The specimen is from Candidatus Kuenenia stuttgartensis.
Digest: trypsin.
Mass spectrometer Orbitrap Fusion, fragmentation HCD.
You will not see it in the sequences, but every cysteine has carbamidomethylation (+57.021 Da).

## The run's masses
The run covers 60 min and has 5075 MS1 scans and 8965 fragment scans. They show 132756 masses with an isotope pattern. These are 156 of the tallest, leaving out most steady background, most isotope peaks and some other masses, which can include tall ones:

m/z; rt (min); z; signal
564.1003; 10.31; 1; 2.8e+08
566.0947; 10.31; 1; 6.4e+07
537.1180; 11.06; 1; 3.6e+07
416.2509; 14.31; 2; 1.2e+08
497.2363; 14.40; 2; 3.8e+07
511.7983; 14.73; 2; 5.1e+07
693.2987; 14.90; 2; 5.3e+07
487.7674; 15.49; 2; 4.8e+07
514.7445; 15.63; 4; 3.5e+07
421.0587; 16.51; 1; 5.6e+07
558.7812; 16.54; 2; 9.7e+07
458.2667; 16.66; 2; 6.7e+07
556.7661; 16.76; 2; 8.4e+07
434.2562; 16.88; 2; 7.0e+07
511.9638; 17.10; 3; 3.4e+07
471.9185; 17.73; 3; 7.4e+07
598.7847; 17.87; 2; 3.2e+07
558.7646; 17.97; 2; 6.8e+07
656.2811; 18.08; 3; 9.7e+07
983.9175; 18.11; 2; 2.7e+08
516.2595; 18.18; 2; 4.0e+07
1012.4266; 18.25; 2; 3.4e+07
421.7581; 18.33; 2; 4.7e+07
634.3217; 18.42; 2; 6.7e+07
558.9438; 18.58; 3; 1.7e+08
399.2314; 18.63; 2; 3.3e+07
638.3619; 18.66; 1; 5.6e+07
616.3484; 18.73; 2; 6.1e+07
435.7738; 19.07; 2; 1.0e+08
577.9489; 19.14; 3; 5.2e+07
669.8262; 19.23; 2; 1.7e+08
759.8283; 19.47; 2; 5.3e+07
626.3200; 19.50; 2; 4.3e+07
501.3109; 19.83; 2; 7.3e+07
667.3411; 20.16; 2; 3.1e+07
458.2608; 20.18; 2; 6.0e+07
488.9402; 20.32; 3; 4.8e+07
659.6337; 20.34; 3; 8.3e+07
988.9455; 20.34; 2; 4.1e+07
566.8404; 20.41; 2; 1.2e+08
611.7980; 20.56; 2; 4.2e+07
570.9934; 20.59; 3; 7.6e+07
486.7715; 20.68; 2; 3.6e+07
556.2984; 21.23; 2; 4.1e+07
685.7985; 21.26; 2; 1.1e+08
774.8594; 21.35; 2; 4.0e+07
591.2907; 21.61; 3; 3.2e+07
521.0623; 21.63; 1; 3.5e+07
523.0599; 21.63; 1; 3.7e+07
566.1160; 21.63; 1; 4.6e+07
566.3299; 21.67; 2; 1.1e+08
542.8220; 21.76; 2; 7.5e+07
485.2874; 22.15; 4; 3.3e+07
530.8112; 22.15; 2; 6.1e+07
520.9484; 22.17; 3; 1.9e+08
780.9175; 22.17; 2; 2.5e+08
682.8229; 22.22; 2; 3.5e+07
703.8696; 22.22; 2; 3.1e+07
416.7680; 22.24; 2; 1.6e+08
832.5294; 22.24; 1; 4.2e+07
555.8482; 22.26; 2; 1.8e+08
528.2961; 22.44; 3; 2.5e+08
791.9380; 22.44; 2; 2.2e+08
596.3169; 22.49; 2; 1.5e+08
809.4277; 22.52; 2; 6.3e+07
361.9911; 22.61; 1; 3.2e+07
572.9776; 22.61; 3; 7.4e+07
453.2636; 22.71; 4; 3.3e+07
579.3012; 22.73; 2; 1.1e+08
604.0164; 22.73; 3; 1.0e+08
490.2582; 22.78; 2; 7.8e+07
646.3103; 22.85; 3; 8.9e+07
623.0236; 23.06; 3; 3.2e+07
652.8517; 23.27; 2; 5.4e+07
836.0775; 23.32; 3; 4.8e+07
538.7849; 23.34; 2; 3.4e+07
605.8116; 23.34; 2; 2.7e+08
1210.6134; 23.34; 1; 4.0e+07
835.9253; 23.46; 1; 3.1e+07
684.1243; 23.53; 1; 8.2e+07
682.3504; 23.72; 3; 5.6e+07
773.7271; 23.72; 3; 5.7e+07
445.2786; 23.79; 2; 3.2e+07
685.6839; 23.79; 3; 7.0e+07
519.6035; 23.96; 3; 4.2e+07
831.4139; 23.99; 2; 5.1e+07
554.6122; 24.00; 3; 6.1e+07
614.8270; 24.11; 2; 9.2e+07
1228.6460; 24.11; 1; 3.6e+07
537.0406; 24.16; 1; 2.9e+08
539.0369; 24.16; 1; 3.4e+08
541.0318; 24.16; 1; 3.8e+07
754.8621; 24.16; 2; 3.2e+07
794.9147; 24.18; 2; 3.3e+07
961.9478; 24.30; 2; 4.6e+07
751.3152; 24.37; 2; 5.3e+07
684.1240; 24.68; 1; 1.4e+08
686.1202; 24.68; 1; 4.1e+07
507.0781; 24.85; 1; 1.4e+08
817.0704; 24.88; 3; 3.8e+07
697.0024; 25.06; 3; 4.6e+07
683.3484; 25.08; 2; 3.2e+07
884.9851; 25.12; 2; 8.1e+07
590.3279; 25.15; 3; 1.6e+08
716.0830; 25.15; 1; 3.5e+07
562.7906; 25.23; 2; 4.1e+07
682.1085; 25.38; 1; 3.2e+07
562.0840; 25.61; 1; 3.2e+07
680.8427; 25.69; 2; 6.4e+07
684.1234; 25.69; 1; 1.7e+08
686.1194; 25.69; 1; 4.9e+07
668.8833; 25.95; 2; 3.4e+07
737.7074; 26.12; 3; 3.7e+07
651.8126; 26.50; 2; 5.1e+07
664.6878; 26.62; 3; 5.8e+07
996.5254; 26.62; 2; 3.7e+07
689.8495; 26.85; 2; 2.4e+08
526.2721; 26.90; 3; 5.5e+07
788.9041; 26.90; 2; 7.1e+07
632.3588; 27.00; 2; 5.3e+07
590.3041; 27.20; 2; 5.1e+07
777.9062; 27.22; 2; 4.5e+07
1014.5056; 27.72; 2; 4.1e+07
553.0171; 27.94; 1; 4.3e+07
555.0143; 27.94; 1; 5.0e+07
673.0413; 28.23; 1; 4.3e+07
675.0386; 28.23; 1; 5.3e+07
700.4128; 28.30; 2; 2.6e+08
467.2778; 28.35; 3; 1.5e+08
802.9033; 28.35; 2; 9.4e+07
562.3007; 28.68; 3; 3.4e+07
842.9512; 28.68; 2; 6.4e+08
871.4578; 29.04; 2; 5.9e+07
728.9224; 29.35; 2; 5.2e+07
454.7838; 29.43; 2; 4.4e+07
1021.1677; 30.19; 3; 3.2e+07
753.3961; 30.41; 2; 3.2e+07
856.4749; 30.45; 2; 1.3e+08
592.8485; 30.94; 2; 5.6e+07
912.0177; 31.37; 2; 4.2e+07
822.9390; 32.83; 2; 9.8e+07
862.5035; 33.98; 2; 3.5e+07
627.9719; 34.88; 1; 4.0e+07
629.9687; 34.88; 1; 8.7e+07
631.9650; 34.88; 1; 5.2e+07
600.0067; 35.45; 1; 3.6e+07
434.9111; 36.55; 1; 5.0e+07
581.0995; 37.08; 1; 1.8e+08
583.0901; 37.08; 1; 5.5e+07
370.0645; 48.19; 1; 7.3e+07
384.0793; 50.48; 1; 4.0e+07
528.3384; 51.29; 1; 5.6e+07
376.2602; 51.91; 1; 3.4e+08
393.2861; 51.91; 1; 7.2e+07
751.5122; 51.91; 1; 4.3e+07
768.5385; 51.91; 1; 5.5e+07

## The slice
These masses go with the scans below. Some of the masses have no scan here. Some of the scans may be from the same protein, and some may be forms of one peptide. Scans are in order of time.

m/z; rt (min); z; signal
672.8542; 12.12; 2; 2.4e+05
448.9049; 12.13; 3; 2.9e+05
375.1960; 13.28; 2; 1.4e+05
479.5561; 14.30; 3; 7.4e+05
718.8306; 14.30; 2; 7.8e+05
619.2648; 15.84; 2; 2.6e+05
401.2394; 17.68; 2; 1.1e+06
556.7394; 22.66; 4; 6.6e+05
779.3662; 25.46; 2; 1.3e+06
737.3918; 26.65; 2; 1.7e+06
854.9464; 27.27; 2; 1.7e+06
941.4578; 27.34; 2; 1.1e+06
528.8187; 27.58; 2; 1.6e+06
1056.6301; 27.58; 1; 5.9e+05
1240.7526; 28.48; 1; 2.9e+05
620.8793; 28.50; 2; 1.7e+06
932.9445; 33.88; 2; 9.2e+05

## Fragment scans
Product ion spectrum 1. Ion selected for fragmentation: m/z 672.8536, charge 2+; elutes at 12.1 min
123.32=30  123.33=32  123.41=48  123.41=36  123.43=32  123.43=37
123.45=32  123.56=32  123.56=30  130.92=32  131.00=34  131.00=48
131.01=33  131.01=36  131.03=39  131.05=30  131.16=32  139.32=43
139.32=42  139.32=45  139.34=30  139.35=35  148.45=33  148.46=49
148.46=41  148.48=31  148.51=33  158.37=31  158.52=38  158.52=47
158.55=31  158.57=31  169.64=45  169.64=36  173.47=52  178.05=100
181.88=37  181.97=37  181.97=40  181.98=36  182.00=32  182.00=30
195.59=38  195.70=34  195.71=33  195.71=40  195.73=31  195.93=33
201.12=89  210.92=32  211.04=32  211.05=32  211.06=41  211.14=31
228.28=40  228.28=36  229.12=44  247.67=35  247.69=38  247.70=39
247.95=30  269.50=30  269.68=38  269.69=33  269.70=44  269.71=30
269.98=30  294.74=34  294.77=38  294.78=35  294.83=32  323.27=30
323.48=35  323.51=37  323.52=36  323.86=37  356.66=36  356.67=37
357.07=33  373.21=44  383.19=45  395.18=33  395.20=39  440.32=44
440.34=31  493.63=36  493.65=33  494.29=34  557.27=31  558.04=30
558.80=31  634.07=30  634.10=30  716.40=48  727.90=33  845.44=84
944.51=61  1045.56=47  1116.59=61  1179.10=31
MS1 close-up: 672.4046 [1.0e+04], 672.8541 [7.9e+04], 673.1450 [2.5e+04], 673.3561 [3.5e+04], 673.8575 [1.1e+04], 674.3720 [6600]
Matches:
* EVATVESQKPEK | 0.90
Fragment matches:
201.12,a2+
845.44,y7+
944.51,y8+
1116.59,y10+
716.40,y6+
1045.56,y9+
383.19,b4-H2O+
373.21,y3+
229.12,b2+
558.80,y10++

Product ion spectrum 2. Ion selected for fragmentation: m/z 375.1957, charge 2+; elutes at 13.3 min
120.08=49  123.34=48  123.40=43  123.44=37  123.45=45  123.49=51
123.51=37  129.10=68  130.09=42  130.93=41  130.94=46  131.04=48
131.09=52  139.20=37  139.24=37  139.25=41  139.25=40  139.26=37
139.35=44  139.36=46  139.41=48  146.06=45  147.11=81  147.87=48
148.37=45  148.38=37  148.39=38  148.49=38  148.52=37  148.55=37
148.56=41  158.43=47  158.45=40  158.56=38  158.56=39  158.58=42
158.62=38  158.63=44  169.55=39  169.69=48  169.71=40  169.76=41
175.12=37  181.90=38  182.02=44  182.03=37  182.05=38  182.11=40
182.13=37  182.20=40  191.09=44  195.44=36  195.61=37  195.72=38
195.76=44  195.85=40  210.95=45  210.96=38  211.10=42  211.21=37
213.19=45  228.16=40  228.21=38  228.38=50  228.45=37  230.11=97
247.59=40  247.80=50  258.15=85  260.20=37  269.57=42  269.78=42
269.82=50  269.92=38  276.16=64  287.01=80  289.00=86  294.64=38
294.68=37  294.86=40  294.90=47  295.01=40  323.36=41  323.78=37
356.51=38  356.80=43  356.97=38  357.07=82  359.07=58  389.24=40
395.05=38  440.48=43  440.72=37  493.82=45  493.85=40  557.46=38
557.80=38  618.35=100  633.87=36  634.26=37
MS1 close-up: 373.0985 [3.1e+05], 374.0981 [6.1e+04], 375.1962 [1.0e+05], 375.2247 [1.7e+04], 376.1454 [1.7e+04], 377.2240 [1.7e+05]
Matches:
* MSAALEK | 0.90
Fragment matches:
618.35,y6+
258.15,y2-H2O+
147.11,y1+
129.10,y1-H2O+
276.16,y2+
191.09,a2+
130.09,y1-NH3+
389.24,y3+

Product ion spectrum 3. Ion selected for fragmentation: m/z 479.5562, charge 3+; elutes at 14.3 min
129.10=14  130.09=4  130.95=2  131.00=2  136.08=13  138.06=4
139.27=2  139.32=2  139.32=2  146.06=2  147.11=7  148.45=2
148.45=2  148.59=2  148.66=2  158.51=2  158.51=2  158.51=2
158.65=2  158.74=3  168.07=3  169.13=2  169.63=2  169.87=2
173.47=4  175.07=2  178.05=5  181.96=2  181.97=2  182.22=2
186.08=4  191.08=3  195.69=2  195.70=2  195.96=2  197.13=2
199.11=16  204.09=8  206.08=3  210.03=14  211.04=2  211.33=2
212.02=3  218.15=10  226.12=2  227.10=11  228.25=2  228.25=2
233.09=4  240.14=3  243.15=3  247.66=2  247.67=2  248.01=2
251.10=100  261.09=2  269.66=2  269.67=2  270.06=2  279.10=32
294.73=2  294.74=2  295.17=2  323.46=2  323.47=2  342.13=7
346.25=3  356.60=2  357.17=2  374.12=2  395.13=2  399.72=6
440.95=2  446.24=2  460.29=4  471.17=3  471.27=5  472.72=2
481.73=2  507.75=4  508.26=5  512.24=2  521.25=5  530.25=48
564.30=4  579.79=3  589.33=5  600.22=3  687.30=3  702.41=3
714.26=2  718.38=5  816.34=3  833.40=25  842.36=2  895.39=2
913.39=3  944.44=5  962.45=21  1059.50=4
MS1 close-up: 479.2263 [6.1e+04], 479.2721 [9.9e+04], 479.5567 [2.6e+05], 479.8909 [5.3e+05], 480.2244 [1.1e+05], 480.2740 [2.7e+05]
Matches:
* DYVPEDEENKAK | 0.99
Fragment matches:
251.10,a2+
530.25,y9++
279.10,b2+
833.40,y7+
962.45,y8+
199.11,int. PE-CO
129.10,y1-H2O+
136.08,Imm-Y
227.10,int. PE
218.15,y2+
342.13,int. PED
147.11,y1+
718.38,y6+
589.33,y5+
521.25,y9-H2O++
944.44,y8-H2O+
460.29,y4+
130.09,y1-NH3+
1059.50,y9+
600.22,int. PEDEE
346.25,y3+
579.79,y10++
471.17,int. PEDE
243.15,int. NK
481.73,y8++
472.72,y8-H2O++
374.12,int. EDE
714.26,int. PEDEEN
197.13,int. VP
169.13,int. VP-CO
295.17,y5++
261.09,b2-H2O+

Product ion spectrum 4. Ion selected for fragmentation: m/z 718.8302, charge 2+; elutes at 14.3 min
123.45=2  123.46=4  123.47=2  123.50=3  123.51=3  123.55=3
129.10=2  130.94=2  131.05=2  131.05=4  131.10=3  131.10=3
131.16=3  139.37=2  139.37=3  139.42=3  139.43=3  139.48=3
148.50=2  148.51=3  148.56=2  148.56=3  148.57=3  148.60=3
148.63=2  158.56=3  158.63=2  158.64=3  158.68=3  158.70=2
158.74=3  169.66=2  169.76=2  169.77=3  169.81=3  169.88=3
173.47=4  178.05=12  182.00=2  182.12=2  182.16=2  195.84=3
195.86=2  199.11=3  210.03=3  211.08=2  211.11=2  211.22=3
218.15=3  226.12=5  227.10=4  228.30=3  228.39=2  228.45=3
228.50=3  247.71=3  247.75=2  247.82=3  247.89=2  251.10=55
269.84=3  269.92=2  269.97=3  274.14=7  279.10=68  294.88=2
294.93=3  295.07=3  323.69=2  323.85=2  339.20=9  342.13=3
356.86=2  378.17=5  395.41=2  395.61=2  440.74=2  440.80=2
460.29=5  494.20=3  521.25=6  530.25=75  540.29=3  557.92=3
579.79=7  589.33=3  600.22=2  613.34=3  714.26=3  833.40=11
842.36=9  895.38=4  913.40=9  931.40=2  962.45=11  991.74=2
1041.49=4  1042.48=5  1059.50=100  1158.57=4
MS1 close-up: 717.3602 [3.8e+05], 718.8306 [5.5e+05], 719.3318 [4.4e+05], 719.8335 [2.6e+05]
The same neutral mass as scan 3, at another charge and at about the same time. Recurring here: that scan's y2+, y4+, y5+, y7+, y8+, y9+, y9++ and y10++.
Matches:
* DYVPEDEENKAK | 0.99
Fragment matches:
1059.50,y9+
530.25,y9++
279.10,b2+
251.10,a2+
833.40,y7+
962.45,y8+
579.79,y10++
521.25,y9-H2O++
1042.48,y9-NH3+
378.17,b3+
460.29,y4+
227.10,int. PE
1041.49,y9-H2O+
1158.57,y10+
218.15,y2+
714.26,int. PEDEEN
199.11,int. PE-CO
589.33,y5+
342.13,int. PED
600.22,int. PEDEE
129.10,y1-H2O+

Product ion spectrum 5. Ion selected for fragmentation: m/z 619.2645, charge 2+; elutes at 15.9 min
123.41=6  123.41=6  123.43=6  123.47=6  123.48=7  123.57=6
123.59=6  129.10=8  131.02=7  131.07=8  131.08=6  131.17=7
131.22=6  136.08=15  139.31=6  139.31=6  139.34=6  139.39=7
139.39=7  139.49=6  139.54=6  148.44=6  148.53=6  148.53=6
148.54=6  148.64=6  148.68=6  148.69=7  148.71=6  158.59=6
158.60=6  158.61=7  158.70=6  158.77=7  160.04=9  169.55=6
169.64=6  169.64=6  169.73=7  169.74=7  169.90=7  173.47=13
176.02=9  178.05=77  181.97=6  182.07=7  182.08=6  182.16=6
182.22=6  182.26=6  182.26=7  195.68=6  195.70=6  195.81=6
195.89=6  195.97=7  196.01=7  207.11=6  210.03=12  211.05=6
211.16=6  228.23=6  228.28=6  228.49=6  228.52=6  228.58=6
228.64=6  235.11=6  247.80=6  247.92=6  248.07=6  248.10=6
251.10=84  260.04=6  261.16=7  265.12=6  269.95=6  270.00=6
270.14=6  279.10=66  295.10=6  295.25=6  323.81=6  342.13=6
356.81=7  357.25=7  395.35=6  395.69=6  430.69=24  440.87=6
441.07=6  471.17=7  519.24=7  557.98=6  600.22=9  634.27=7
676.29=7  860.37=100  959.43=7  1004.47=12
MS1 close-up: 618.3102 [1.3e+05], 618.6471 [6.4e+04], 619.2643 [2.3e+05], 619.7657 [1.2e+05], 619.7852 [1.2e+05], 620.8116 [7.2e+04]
Relative to scan 4, the neutral mass is about 199.13 Da lighter. Shared peaks include scan 4's b2+. Shifted by that mass, divided by the ion's charge: scan 4's y4+ to 261.16 (y2+ here), y7+ to 634.27 (y5+ here), y9+ to 860.37 (y7+ here), y9++ to 430.69 (y7++ here), y10+ to 959.43 (y8+ here).
Matches:
* DYVPEDEENK | 0.99
Fragment matches:
860.37,y7+
251.10,a2+
279.10,b2+
430.69,y7++
136.08,Imm-Y
600.22,int. PEDEE
129.10,y1-H2O+
959.43,y8+
261.16,y2+
471.17,int. PEDE
634.27,y5+
519.24,y4+
342.13,int. PED

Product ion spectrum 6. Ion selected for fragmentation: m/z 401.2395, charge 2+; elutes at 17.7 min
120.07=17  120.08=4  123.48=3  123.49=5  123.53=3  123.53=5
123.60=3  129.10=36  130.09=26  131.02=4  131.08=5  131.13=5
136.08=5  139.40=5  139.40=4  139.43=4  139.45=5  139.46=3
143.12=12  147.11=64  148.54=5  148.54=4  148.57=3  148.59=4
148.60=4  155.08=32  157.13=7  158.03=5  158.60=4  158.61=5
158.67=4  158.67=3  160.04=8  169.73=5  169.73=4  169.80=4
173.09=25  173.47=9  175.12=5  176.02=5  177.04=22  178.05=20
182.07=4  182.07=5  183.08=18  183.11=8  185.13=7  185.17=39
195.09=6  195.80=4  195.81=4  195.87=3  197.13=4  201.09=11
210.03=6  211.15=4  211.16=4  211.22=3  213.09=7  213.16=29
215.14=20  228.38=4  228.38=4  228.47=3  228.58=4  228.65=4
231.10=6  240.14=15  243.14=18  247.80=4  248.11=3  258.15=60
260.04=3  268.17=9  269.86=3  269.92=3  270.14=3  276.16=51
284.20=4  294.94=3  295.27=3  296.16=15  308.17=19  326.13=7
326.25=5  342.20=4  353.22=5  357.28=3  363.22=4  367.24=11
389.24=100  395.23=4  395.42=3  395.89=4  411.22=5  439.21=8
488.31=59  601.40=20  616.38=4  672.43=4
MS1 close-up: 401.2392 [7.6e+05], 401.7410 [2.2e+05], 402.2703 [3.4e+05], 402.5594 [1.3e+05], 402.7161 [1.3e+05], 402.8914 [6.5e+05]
Matches:
* EALVLEK | 0.99
Fragment matches:
389.24,y3+
147.11,y1+
258.15,y2-H2O+
488.31,y4+
276.16,y2+
185.17,int. LV-CO
129.10,y1-H2O+
213.16,int. LV
130.09,y1-NH3+
173.09,a2+
215.14,int. LE-CO
601.40,y5+
183.08,b2-H2O+
243.14,int. LE
296.16,b3-H2O+
201.09,b2+
157.13,int. AL-CO
185.13,int. AL
326.25,int. LVL
672.43,y6+
342.20,int. VLE
395.23,b4-H2O+
284.20,int. ALV

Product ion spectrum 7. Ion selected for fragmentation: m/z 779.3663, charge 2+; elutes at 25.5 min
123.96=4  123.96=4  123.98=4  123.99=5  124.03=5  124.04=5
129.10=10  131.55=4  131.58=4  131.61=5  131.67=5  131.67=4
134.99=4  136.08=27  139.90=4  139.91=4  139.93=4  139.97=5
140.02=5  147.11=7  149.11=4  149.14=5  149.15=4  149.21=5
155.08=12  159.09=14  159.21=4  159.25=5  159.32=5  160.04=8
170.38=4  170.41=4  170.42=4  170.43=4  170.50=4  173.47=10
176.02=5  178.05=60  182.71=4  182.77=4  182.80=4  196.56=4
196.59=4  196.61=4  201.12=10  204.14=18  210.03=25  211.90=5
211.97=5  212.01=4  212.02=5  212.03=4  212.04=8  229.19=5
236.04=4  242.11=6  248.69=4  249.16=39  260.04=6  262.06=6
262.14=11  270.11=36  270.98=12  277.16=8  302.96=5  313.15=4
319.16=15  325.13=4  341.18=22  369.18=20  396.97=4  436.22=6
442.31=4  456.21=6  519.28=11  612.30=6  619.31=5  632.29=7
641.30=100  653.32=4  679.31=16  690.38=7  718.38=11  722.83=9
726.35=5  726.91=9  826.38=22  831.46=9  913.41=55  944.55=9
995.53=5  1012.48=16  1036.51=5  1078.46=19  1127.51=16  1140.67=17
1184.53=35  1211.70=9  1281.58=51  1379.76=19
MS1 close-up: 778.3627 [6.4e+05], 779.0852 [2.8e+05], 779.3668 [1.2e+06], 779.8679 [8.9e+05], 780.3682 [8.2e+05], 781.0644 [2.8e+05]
Matches:
* IYPGDVSFCSIDGK | 0.99
Fragment matches:
641.30,y12++
913.41,y8+
1281.58,y12+
249.16,a2+
270.11,int. PGD
1184.53,y11+
136.08,Imm-Y
826.38,y7+
369.18,int. PGDV
204.14,y2+
1127.51,y10+
679.31,y6+
1012.48,y9+
319.16,y3+
155.08,int. PG
519.28,y5+
129.10,y1-H2O+
201.12,int. SI
722.83,y13++
277.16,b2+
147.11,y1+
632.29,y12-H2O++
456.21,int. PGDVS

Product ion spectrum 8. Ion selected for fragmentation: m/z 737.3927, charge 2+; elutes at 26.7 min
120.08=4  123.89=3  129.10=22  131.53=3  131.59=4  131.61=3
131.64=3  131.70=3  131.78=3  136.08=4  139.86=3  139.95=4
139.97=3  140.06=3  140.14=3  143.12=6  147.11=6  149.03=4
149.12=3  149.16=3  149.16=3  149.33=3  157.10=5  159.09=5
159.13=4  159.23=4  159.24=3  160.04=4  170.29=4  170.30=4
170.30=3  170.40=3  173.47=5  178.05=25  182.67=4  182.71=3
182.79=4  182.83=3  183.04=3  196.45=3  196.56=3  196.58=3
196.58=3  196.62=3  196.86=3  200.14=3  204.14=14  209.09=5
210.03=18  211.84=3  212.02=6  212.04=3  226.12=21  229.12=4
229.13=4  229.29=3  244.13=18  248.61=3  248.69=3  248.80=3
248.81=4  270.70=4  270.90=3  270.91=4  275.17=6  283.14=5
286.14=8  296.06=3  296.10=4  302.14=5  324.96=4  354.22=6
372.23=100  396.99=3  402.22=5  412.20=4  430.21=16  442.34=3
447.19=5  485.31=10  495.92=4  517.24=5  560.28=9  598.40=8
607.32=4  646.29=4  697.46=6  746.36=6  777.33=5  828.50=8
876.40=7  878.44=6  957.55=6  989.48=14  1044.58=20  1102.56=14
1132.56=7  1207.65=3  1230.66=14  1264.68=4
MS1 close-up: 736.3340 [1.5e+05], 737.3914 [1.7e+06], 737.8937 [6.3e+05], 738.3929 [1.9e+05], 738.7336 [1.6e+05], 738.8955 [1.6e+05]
Matches:
* DKWSEMVLIPAGK | 0.99
Fragment matches:
372.23,y4+
129.10,y1-H2O+
226.12,b2-H2O+
1044.58,y10+
244.13,b2+
430.21,b3+
989.48,b8+
204.14,y2+
1102.56,b9+
1230.66,y11+
485.31,y5+
598.40,y6+
828.50,y8+
876.40,b7+
957.55,y9+
697.46,y7+
147.11,y1+
354.22,y4-H2O+
275.17,y3+
159.09,Imm-W
777.33,b6+
402.22,a3+
447.19,int. SEMV
517.24,b4+
646.29,b5+
412.20,b3-H2O+
607.32,y11-NH3++

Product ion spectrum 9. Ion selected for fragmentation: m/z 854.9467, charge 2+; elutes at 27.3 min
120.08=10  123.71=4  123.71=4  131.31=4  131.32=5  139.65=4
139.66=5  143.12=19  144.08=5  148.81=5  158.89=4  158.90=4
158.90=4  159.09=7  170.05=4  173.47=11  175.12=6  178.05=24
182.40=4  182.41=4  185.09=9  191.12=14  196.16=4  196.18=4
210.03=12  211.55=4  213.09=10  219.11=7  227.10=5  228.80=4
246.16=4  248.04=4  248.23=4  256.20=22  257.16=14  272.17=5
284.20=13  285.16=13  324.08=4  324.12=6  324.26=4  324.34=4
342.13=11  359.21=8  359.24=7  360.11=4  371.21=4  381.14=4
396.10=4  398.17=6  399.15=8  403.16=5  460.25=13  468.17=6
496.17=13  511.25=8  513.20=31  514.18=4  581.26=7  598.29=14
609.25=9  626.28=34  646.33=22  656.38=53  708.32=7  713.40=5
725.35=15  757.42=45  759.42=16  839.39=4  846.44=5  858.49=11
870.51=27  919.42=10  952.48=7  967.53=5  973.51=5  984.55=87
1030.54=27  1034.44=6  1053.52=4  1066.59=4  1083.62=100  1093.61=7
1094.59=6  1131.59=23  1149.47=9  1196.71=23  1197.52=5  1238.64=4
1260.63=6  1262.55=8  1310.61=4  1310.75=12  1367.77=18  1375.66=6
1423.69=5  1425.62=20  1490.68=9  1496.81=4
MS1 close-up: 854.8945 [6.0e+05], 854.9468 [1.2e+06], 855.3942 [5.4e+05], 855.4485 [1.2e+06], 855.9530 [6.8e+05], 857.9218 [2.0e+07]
Matches:
* DPEGNIVNLTPAEIAR | 0.99
Fragment matches:
1083.62,y10+
984.55,y9+
656.38,y6+
757.42,y7+
626.28,b6+
513.20,b5+
870.51,y8+
1196.71,y11+
1367.77,y13+
725.35,b7+
598.29,a6+
285.16,int. GNI
496.17,b5-NH3+
1310.75,y12+
342.13,b3+
213.09,b2+
185.09,a2+
609.25,b6-NH3+
399.15,b4+
511.25,int. PEGNI
708.32,b7-NH3+
359.24,y3+
952.48,b9+
398.17,int. PEGN
175.12,y1+
324.12,b3-H2O+
227.10,int. PE
967.53,y9-NH3+
846.44,precursor-NH3++
381.14,b4-H2O+
1066.59,y10-NH3+
246.16,y2+
839.39,b8+
1496.81,y14+
1053.52,b10+

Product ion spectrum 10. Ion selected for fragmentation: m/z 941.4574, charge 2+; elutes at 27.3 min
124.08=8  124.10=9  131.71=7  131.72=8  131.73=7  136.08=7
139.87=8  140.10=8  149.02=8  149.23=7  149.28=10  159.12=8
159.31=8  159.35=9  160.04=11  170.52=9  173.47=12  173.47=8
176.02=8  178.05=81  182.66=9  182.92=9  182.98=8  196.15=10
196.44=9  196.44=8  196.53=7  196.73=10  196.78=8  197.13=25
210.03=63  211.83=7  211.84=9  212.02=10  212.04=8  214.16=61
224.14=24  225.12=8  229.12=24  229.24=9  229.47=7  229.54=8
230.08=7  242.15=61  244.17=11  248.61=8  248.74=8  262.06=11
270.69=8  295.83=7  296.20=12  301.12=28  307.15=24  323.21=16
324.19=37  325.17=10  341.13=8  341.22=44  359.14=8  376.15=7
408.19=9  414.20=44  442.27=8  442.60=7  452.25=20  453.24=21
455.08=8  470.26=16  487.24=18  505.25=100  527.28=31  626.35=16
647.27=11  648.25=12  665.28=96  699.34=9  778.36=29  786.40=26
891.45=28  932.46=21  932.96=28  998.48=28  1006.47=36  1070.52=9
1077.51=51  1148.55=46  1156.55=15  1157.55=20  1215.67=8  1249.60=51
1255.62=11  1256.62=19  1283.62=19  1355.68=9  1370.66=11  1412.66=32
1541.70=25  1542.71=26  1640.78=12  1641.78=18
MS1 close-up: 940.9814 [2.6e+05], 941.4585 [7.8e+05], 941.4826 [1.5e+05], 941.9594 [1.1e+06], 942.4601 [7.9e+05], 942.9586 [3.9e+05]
Matches:
* QLVEYTAADLICPTCK | 0.99
Fragment matches:
505.25,y4+
665.28,y5+
214.16,a2+
242.15,b2+
1249.60,y11+
1077.51,y9+
1148.55,y10+
341.22,b3+
324.19,b3-NH3+
1006.47,y8+
1412.66,y12+
778.36,y6+
932.96,precursor-NH3++
891.45,y7+
1542.71,y13+ M+1
1541.70,y13+
224.14,b2-H2O+
307.15,y2+
229.12,int. VE
453.24,b4-NH3+
932.46,precursor-H2O++
452.25,b4-H2O+
487.24,y4-H2O+
1641.78,y14+ M+1
470.26,b4+
323.21,b3-H2O+
1640.78,y14+
648.25,y5-NH3+
647.27,y5-H2O+
408.19,y3+
225.12,b2-NH3+
341.13,int. CPT-H2O
359.14,int. CPT
136.08,Imm-Y

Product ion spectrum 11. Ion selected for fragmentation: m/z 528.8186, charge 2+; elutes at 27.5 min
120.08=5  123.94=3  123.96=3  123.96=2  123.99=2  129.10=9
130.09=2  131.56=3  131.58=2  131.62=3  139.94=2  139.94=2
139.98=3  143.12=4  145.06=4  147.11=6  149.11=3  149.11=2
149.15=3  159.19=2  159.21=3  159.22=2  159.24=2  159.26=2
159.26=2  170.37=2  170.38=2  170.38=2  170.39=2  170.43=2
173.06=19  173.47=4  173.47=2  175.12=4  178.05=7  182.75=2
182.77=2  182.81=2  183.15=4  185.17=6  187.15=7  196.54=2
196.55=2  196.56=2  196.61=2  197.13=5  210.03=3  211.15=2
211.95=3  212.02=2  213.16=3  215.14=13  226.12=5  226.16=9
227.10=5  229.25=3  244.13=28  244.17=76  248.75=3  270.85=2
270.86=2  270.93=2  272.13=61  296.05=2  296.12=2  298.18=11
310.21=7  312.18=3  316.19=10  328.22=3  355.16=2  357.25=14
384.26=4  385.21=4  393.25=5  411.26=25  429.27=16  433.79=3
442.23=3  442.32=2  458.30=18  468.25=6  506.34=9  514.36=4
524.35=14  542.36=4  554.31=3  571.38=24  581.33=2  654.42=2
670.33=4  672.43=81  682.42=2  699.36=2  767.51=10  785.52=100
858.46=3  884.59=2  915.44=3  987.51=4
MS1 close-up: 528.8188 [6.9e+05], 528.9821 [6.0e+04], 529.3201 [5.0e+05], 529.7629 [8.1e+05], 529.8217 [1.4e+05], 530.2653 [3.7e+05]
Matches:
* DGVLTLTLPK | 0.99
Fragment matches:
785.52,y7+
672.43,y6+
244.17,y2+
272.13,b3+
244.13,a3+
571.38,y5+
173.06,b2+
458.30,y4+
429.27,int. LTLT
357.25,y3+
215.14,int. LT
298.18,int. TLT-H2O
316.19,int. TLT
767.51,y7-H2O+
129.10,y1-H2O+
226.16,y2-H2O+
187.15,int. LT-CO
310.21,int. LTL-H2O
185.17,int. VL-CO
147.11,y1+
468.25,b5-H2O+
197.13,int. LT-H2O
145.06,a2+
384.26,y7-H2O++
183.15,int. LP-CO
385.21,b4+
213.16,int. VL
433.79,y8-H2O++
328.22,int. LTL
654.42,y6-H2O+
884.59,y8+
130.09,y1-NH3+
211.15,int. LP
581.33,b6-H2O+

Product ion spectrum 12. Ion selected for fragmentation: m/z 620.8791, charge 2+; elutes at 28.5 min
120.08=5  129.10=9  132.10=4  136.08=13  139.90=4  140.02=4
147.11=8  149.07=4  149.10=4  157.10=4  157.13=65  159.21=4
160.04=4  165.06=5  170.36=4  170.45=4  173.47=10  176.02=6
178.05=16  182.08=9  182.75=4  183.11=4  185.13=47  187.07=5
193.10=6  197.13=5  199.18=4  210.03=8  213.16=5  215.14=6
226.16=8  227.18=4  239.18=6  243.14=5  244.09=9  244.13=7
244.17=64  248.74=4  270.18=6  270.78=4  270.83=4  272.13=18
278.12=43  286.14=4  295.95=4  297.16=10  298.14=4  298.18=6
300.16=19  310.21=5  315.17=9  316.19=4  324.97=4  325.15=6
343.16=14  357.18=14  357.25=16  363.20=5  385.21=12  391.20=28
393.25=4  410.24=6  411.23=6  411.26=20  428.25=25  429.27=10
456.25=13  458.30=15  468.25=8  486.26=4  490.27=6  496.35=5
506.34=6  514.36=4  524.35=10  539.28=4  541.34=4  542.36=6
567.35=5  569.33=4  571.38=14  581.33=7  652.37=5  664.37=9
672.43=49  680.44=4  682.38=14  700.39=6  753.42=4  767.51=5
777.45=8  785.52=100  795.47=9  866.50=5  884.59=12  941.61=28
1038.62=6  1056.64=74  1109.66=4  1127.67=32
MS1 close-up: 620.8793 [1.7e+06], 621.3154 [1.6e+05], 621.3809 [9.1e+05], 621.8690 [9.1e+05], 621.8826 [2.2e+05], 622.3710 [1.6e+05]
Compared with scan 11, this peptide measures about 184.12 Da heavier. Shared peaks include scan 11's y1+, y2+, y3+, y4+, y5+, y6+, y7+ and y8+. Moved by the same mass: scan 11's b2+ to 357.18 (b4+ here), b3+ to 456.25 (b5+ here), b4+ to 569.33 (b6+ here).
Matches:
* LADGVLTLTLPK | 0.99
Fragment matches:
785.52,y7+
1056.64,y10+
157.13,a2+
244.17,y2+
672.43,y6+
185.13,b2+
1127.67,y11+
941.61,y9+
428.25,a5+
300.16,b3+
272.13,int. DGV
357.25,y3+
458.30,y4+
571.38,y5+
343.16,int. ADGV
357.18,b4+
456.25,b5+
884.59,y8+
385.21,int. DGVL
429.27,int. LTLT
244.09,int. ADG
129.10,y1-H2O+
226.16,y2-H2O+
147.11,y1+
298.18,int. TLT-H2O
270.18,int. GVL
215.14,int. LT
1038.62,y10-H2O+
767.51,y7-H2O+
187.07,int. AD
652.37,b7-H2O+
197.13,int. LT-H2O
213.16,int. VL
866.50,b9-H2O+
316.19,int. TLT
157.10,int. GV
1109.66,y11-H2O+
541.34,a6+
569.33,b6+

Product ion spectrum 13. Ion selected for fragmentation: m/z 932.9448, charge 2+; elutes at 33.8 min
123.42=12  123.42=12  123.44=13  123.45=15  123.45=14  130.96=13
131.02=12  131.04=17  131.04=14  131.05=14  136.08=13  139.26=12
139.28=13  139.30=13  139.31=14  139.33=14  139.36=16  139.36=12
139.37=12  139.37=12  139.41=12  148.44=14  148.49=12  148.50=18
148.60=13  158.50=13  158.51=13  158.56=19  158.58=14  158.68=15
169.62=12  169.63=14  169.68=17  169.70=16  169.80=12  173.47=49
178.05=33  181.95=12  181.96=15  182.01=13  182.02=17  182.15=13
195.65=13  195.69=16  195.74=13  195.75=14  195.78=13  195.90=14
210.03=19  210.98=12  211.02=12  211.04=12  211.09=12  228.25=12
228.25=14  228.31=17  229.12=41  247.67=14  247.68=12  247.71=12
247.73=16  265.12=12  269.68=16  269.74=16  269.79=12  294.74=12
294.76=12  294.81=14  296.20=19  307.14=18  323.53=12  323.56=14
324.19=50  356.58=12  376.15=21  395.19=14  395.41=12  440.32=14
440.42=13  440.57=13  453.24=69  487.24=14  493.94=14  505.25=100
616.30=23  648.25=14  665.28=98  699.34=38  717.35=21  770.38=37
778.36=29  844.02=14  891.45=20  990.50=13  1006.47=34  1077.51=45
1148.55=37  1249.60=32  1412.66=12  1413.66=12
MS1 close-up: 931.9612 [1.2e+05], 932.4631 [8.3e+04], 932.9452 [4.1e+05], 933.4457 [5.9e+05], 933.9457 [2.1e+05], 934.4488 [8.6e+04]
Compared with scan 10, the neutral mass is about 17.03 Da lighter. The peaks in common include scan 10's y5+, y6+, y7+, y8+, y9+, y10+, y11+ and y12+. Shifted by that mass: scan 10's b3+ to 324.19, b4+ to 453.24.
Matches:
* (pyro)-QLVEYTAADLICPTCK | 0.99
Fragment matches:
505.25,y4+
665.28,y5+
453.24,b4+
324.19,b3+
1077.51,y9+
699.34,b6-H2O+
1148.55,y10+
770.38,b7-H2O+
1006.47,y8+
1249.60,y11+
778.36,y6+
616.30,b5+
717.35,b6+
891.45,y7+
296.20,a3+
307.14,y2+
487.24,y4-H2O+
648.25,y5-NH3+
136.08,Imm-Y
1413.66,y12+ M+1
1412.66,y12+

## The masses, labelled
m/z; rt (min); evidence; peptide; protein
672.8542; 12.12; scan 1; EVATVESQKPEK; SHSP domain-containing protein (Q1Q418)
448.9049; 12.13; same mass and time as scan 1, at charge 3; EVATVESQKPEK; SHSP domain-containing protein (Q1Q418)
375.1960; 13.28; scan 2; MSAALEK; Sulfatase-modifying factor enzyme-like domain-containing protein (Q1Q231)
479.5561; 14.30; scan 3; DYVPEDEENKAK; Sulfatase-modifying factor enzyme-like domain-containing protein (Q1Q231)
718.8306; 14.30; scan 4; DYVPEDEENKAK; Sulfatase-modifying factor enzyme-like domain-containing protein (Q1Q231)
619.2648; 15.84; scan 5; DYVPEDEENK; Sulfatase-modifying factor enzyme-like domain-containing protein (Q1Q231)
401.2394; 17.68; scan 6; EALVLEK; Sulfatase-modifying factor enzyme-like domain-containing protein (Q1Q231)
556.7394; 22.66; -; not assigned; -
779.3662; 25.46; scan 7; IYPGDVSFCSIDGK; Sulfatase-modifying factor enzyme-like domain-containing protein (Q1Q231)
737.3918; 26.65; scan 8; DKWSEMVLIPAGK; Sulfatase-modifying factor enzyme-like domain-containing protein (Q1Q231)
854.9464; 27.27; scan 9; DPEGNIVNLTPAEIAR; Sulfatase-modifying factor enzyme-like domain-containing protein (Q1Q231)
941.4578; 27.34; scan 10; QLVEYTAADLICPTCK; Sulfatase-modifying factor enzyme-like domain-containing protein (Q1Q231)
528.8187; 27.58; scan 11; DGVLTLTLPK; SHSP domain-containing protein (Q1Q418)
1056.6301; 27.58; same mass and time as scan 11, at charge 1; DGVLTLTLPK; SHSP domain-containing protein (Q1Q418)
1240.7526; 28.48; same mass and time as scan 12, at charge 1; LADGVLTLTLPK; SHSP domain-containing protein (Q1Q418)
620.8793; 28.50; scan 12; LADGVLTLTLPK; SHSP domain-containing protein (Q1Q418)
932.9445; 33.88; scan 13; (pyro)-QLVEYTAADLICPTCK; Sulfatase-modifying factor enzyme-like domain-containing protein (Q1Q231)

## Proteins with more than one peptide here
- Scans 1, 11 and 12: 3 peptides of SHSP domain-containing protein (KsCSTR_24870, Q1Q418, Kuenenia stuttgartiensis). These scans cover residues 7-18 and 113-124 of its 136 residues.
- Scans 2, 3, 4, 5, 6, 7, 8, 9, 10 and 13: 8 peptides of Sulfatase-modifying factor enzyme-like domain-containing protein (KsCSTR_17090, Q1Q231, Kuenenia stuttgartiensis). These scans cover residues 58-87, 114-129, 235-241, 246-252, 255-267 and 498-509 of its 509 residues.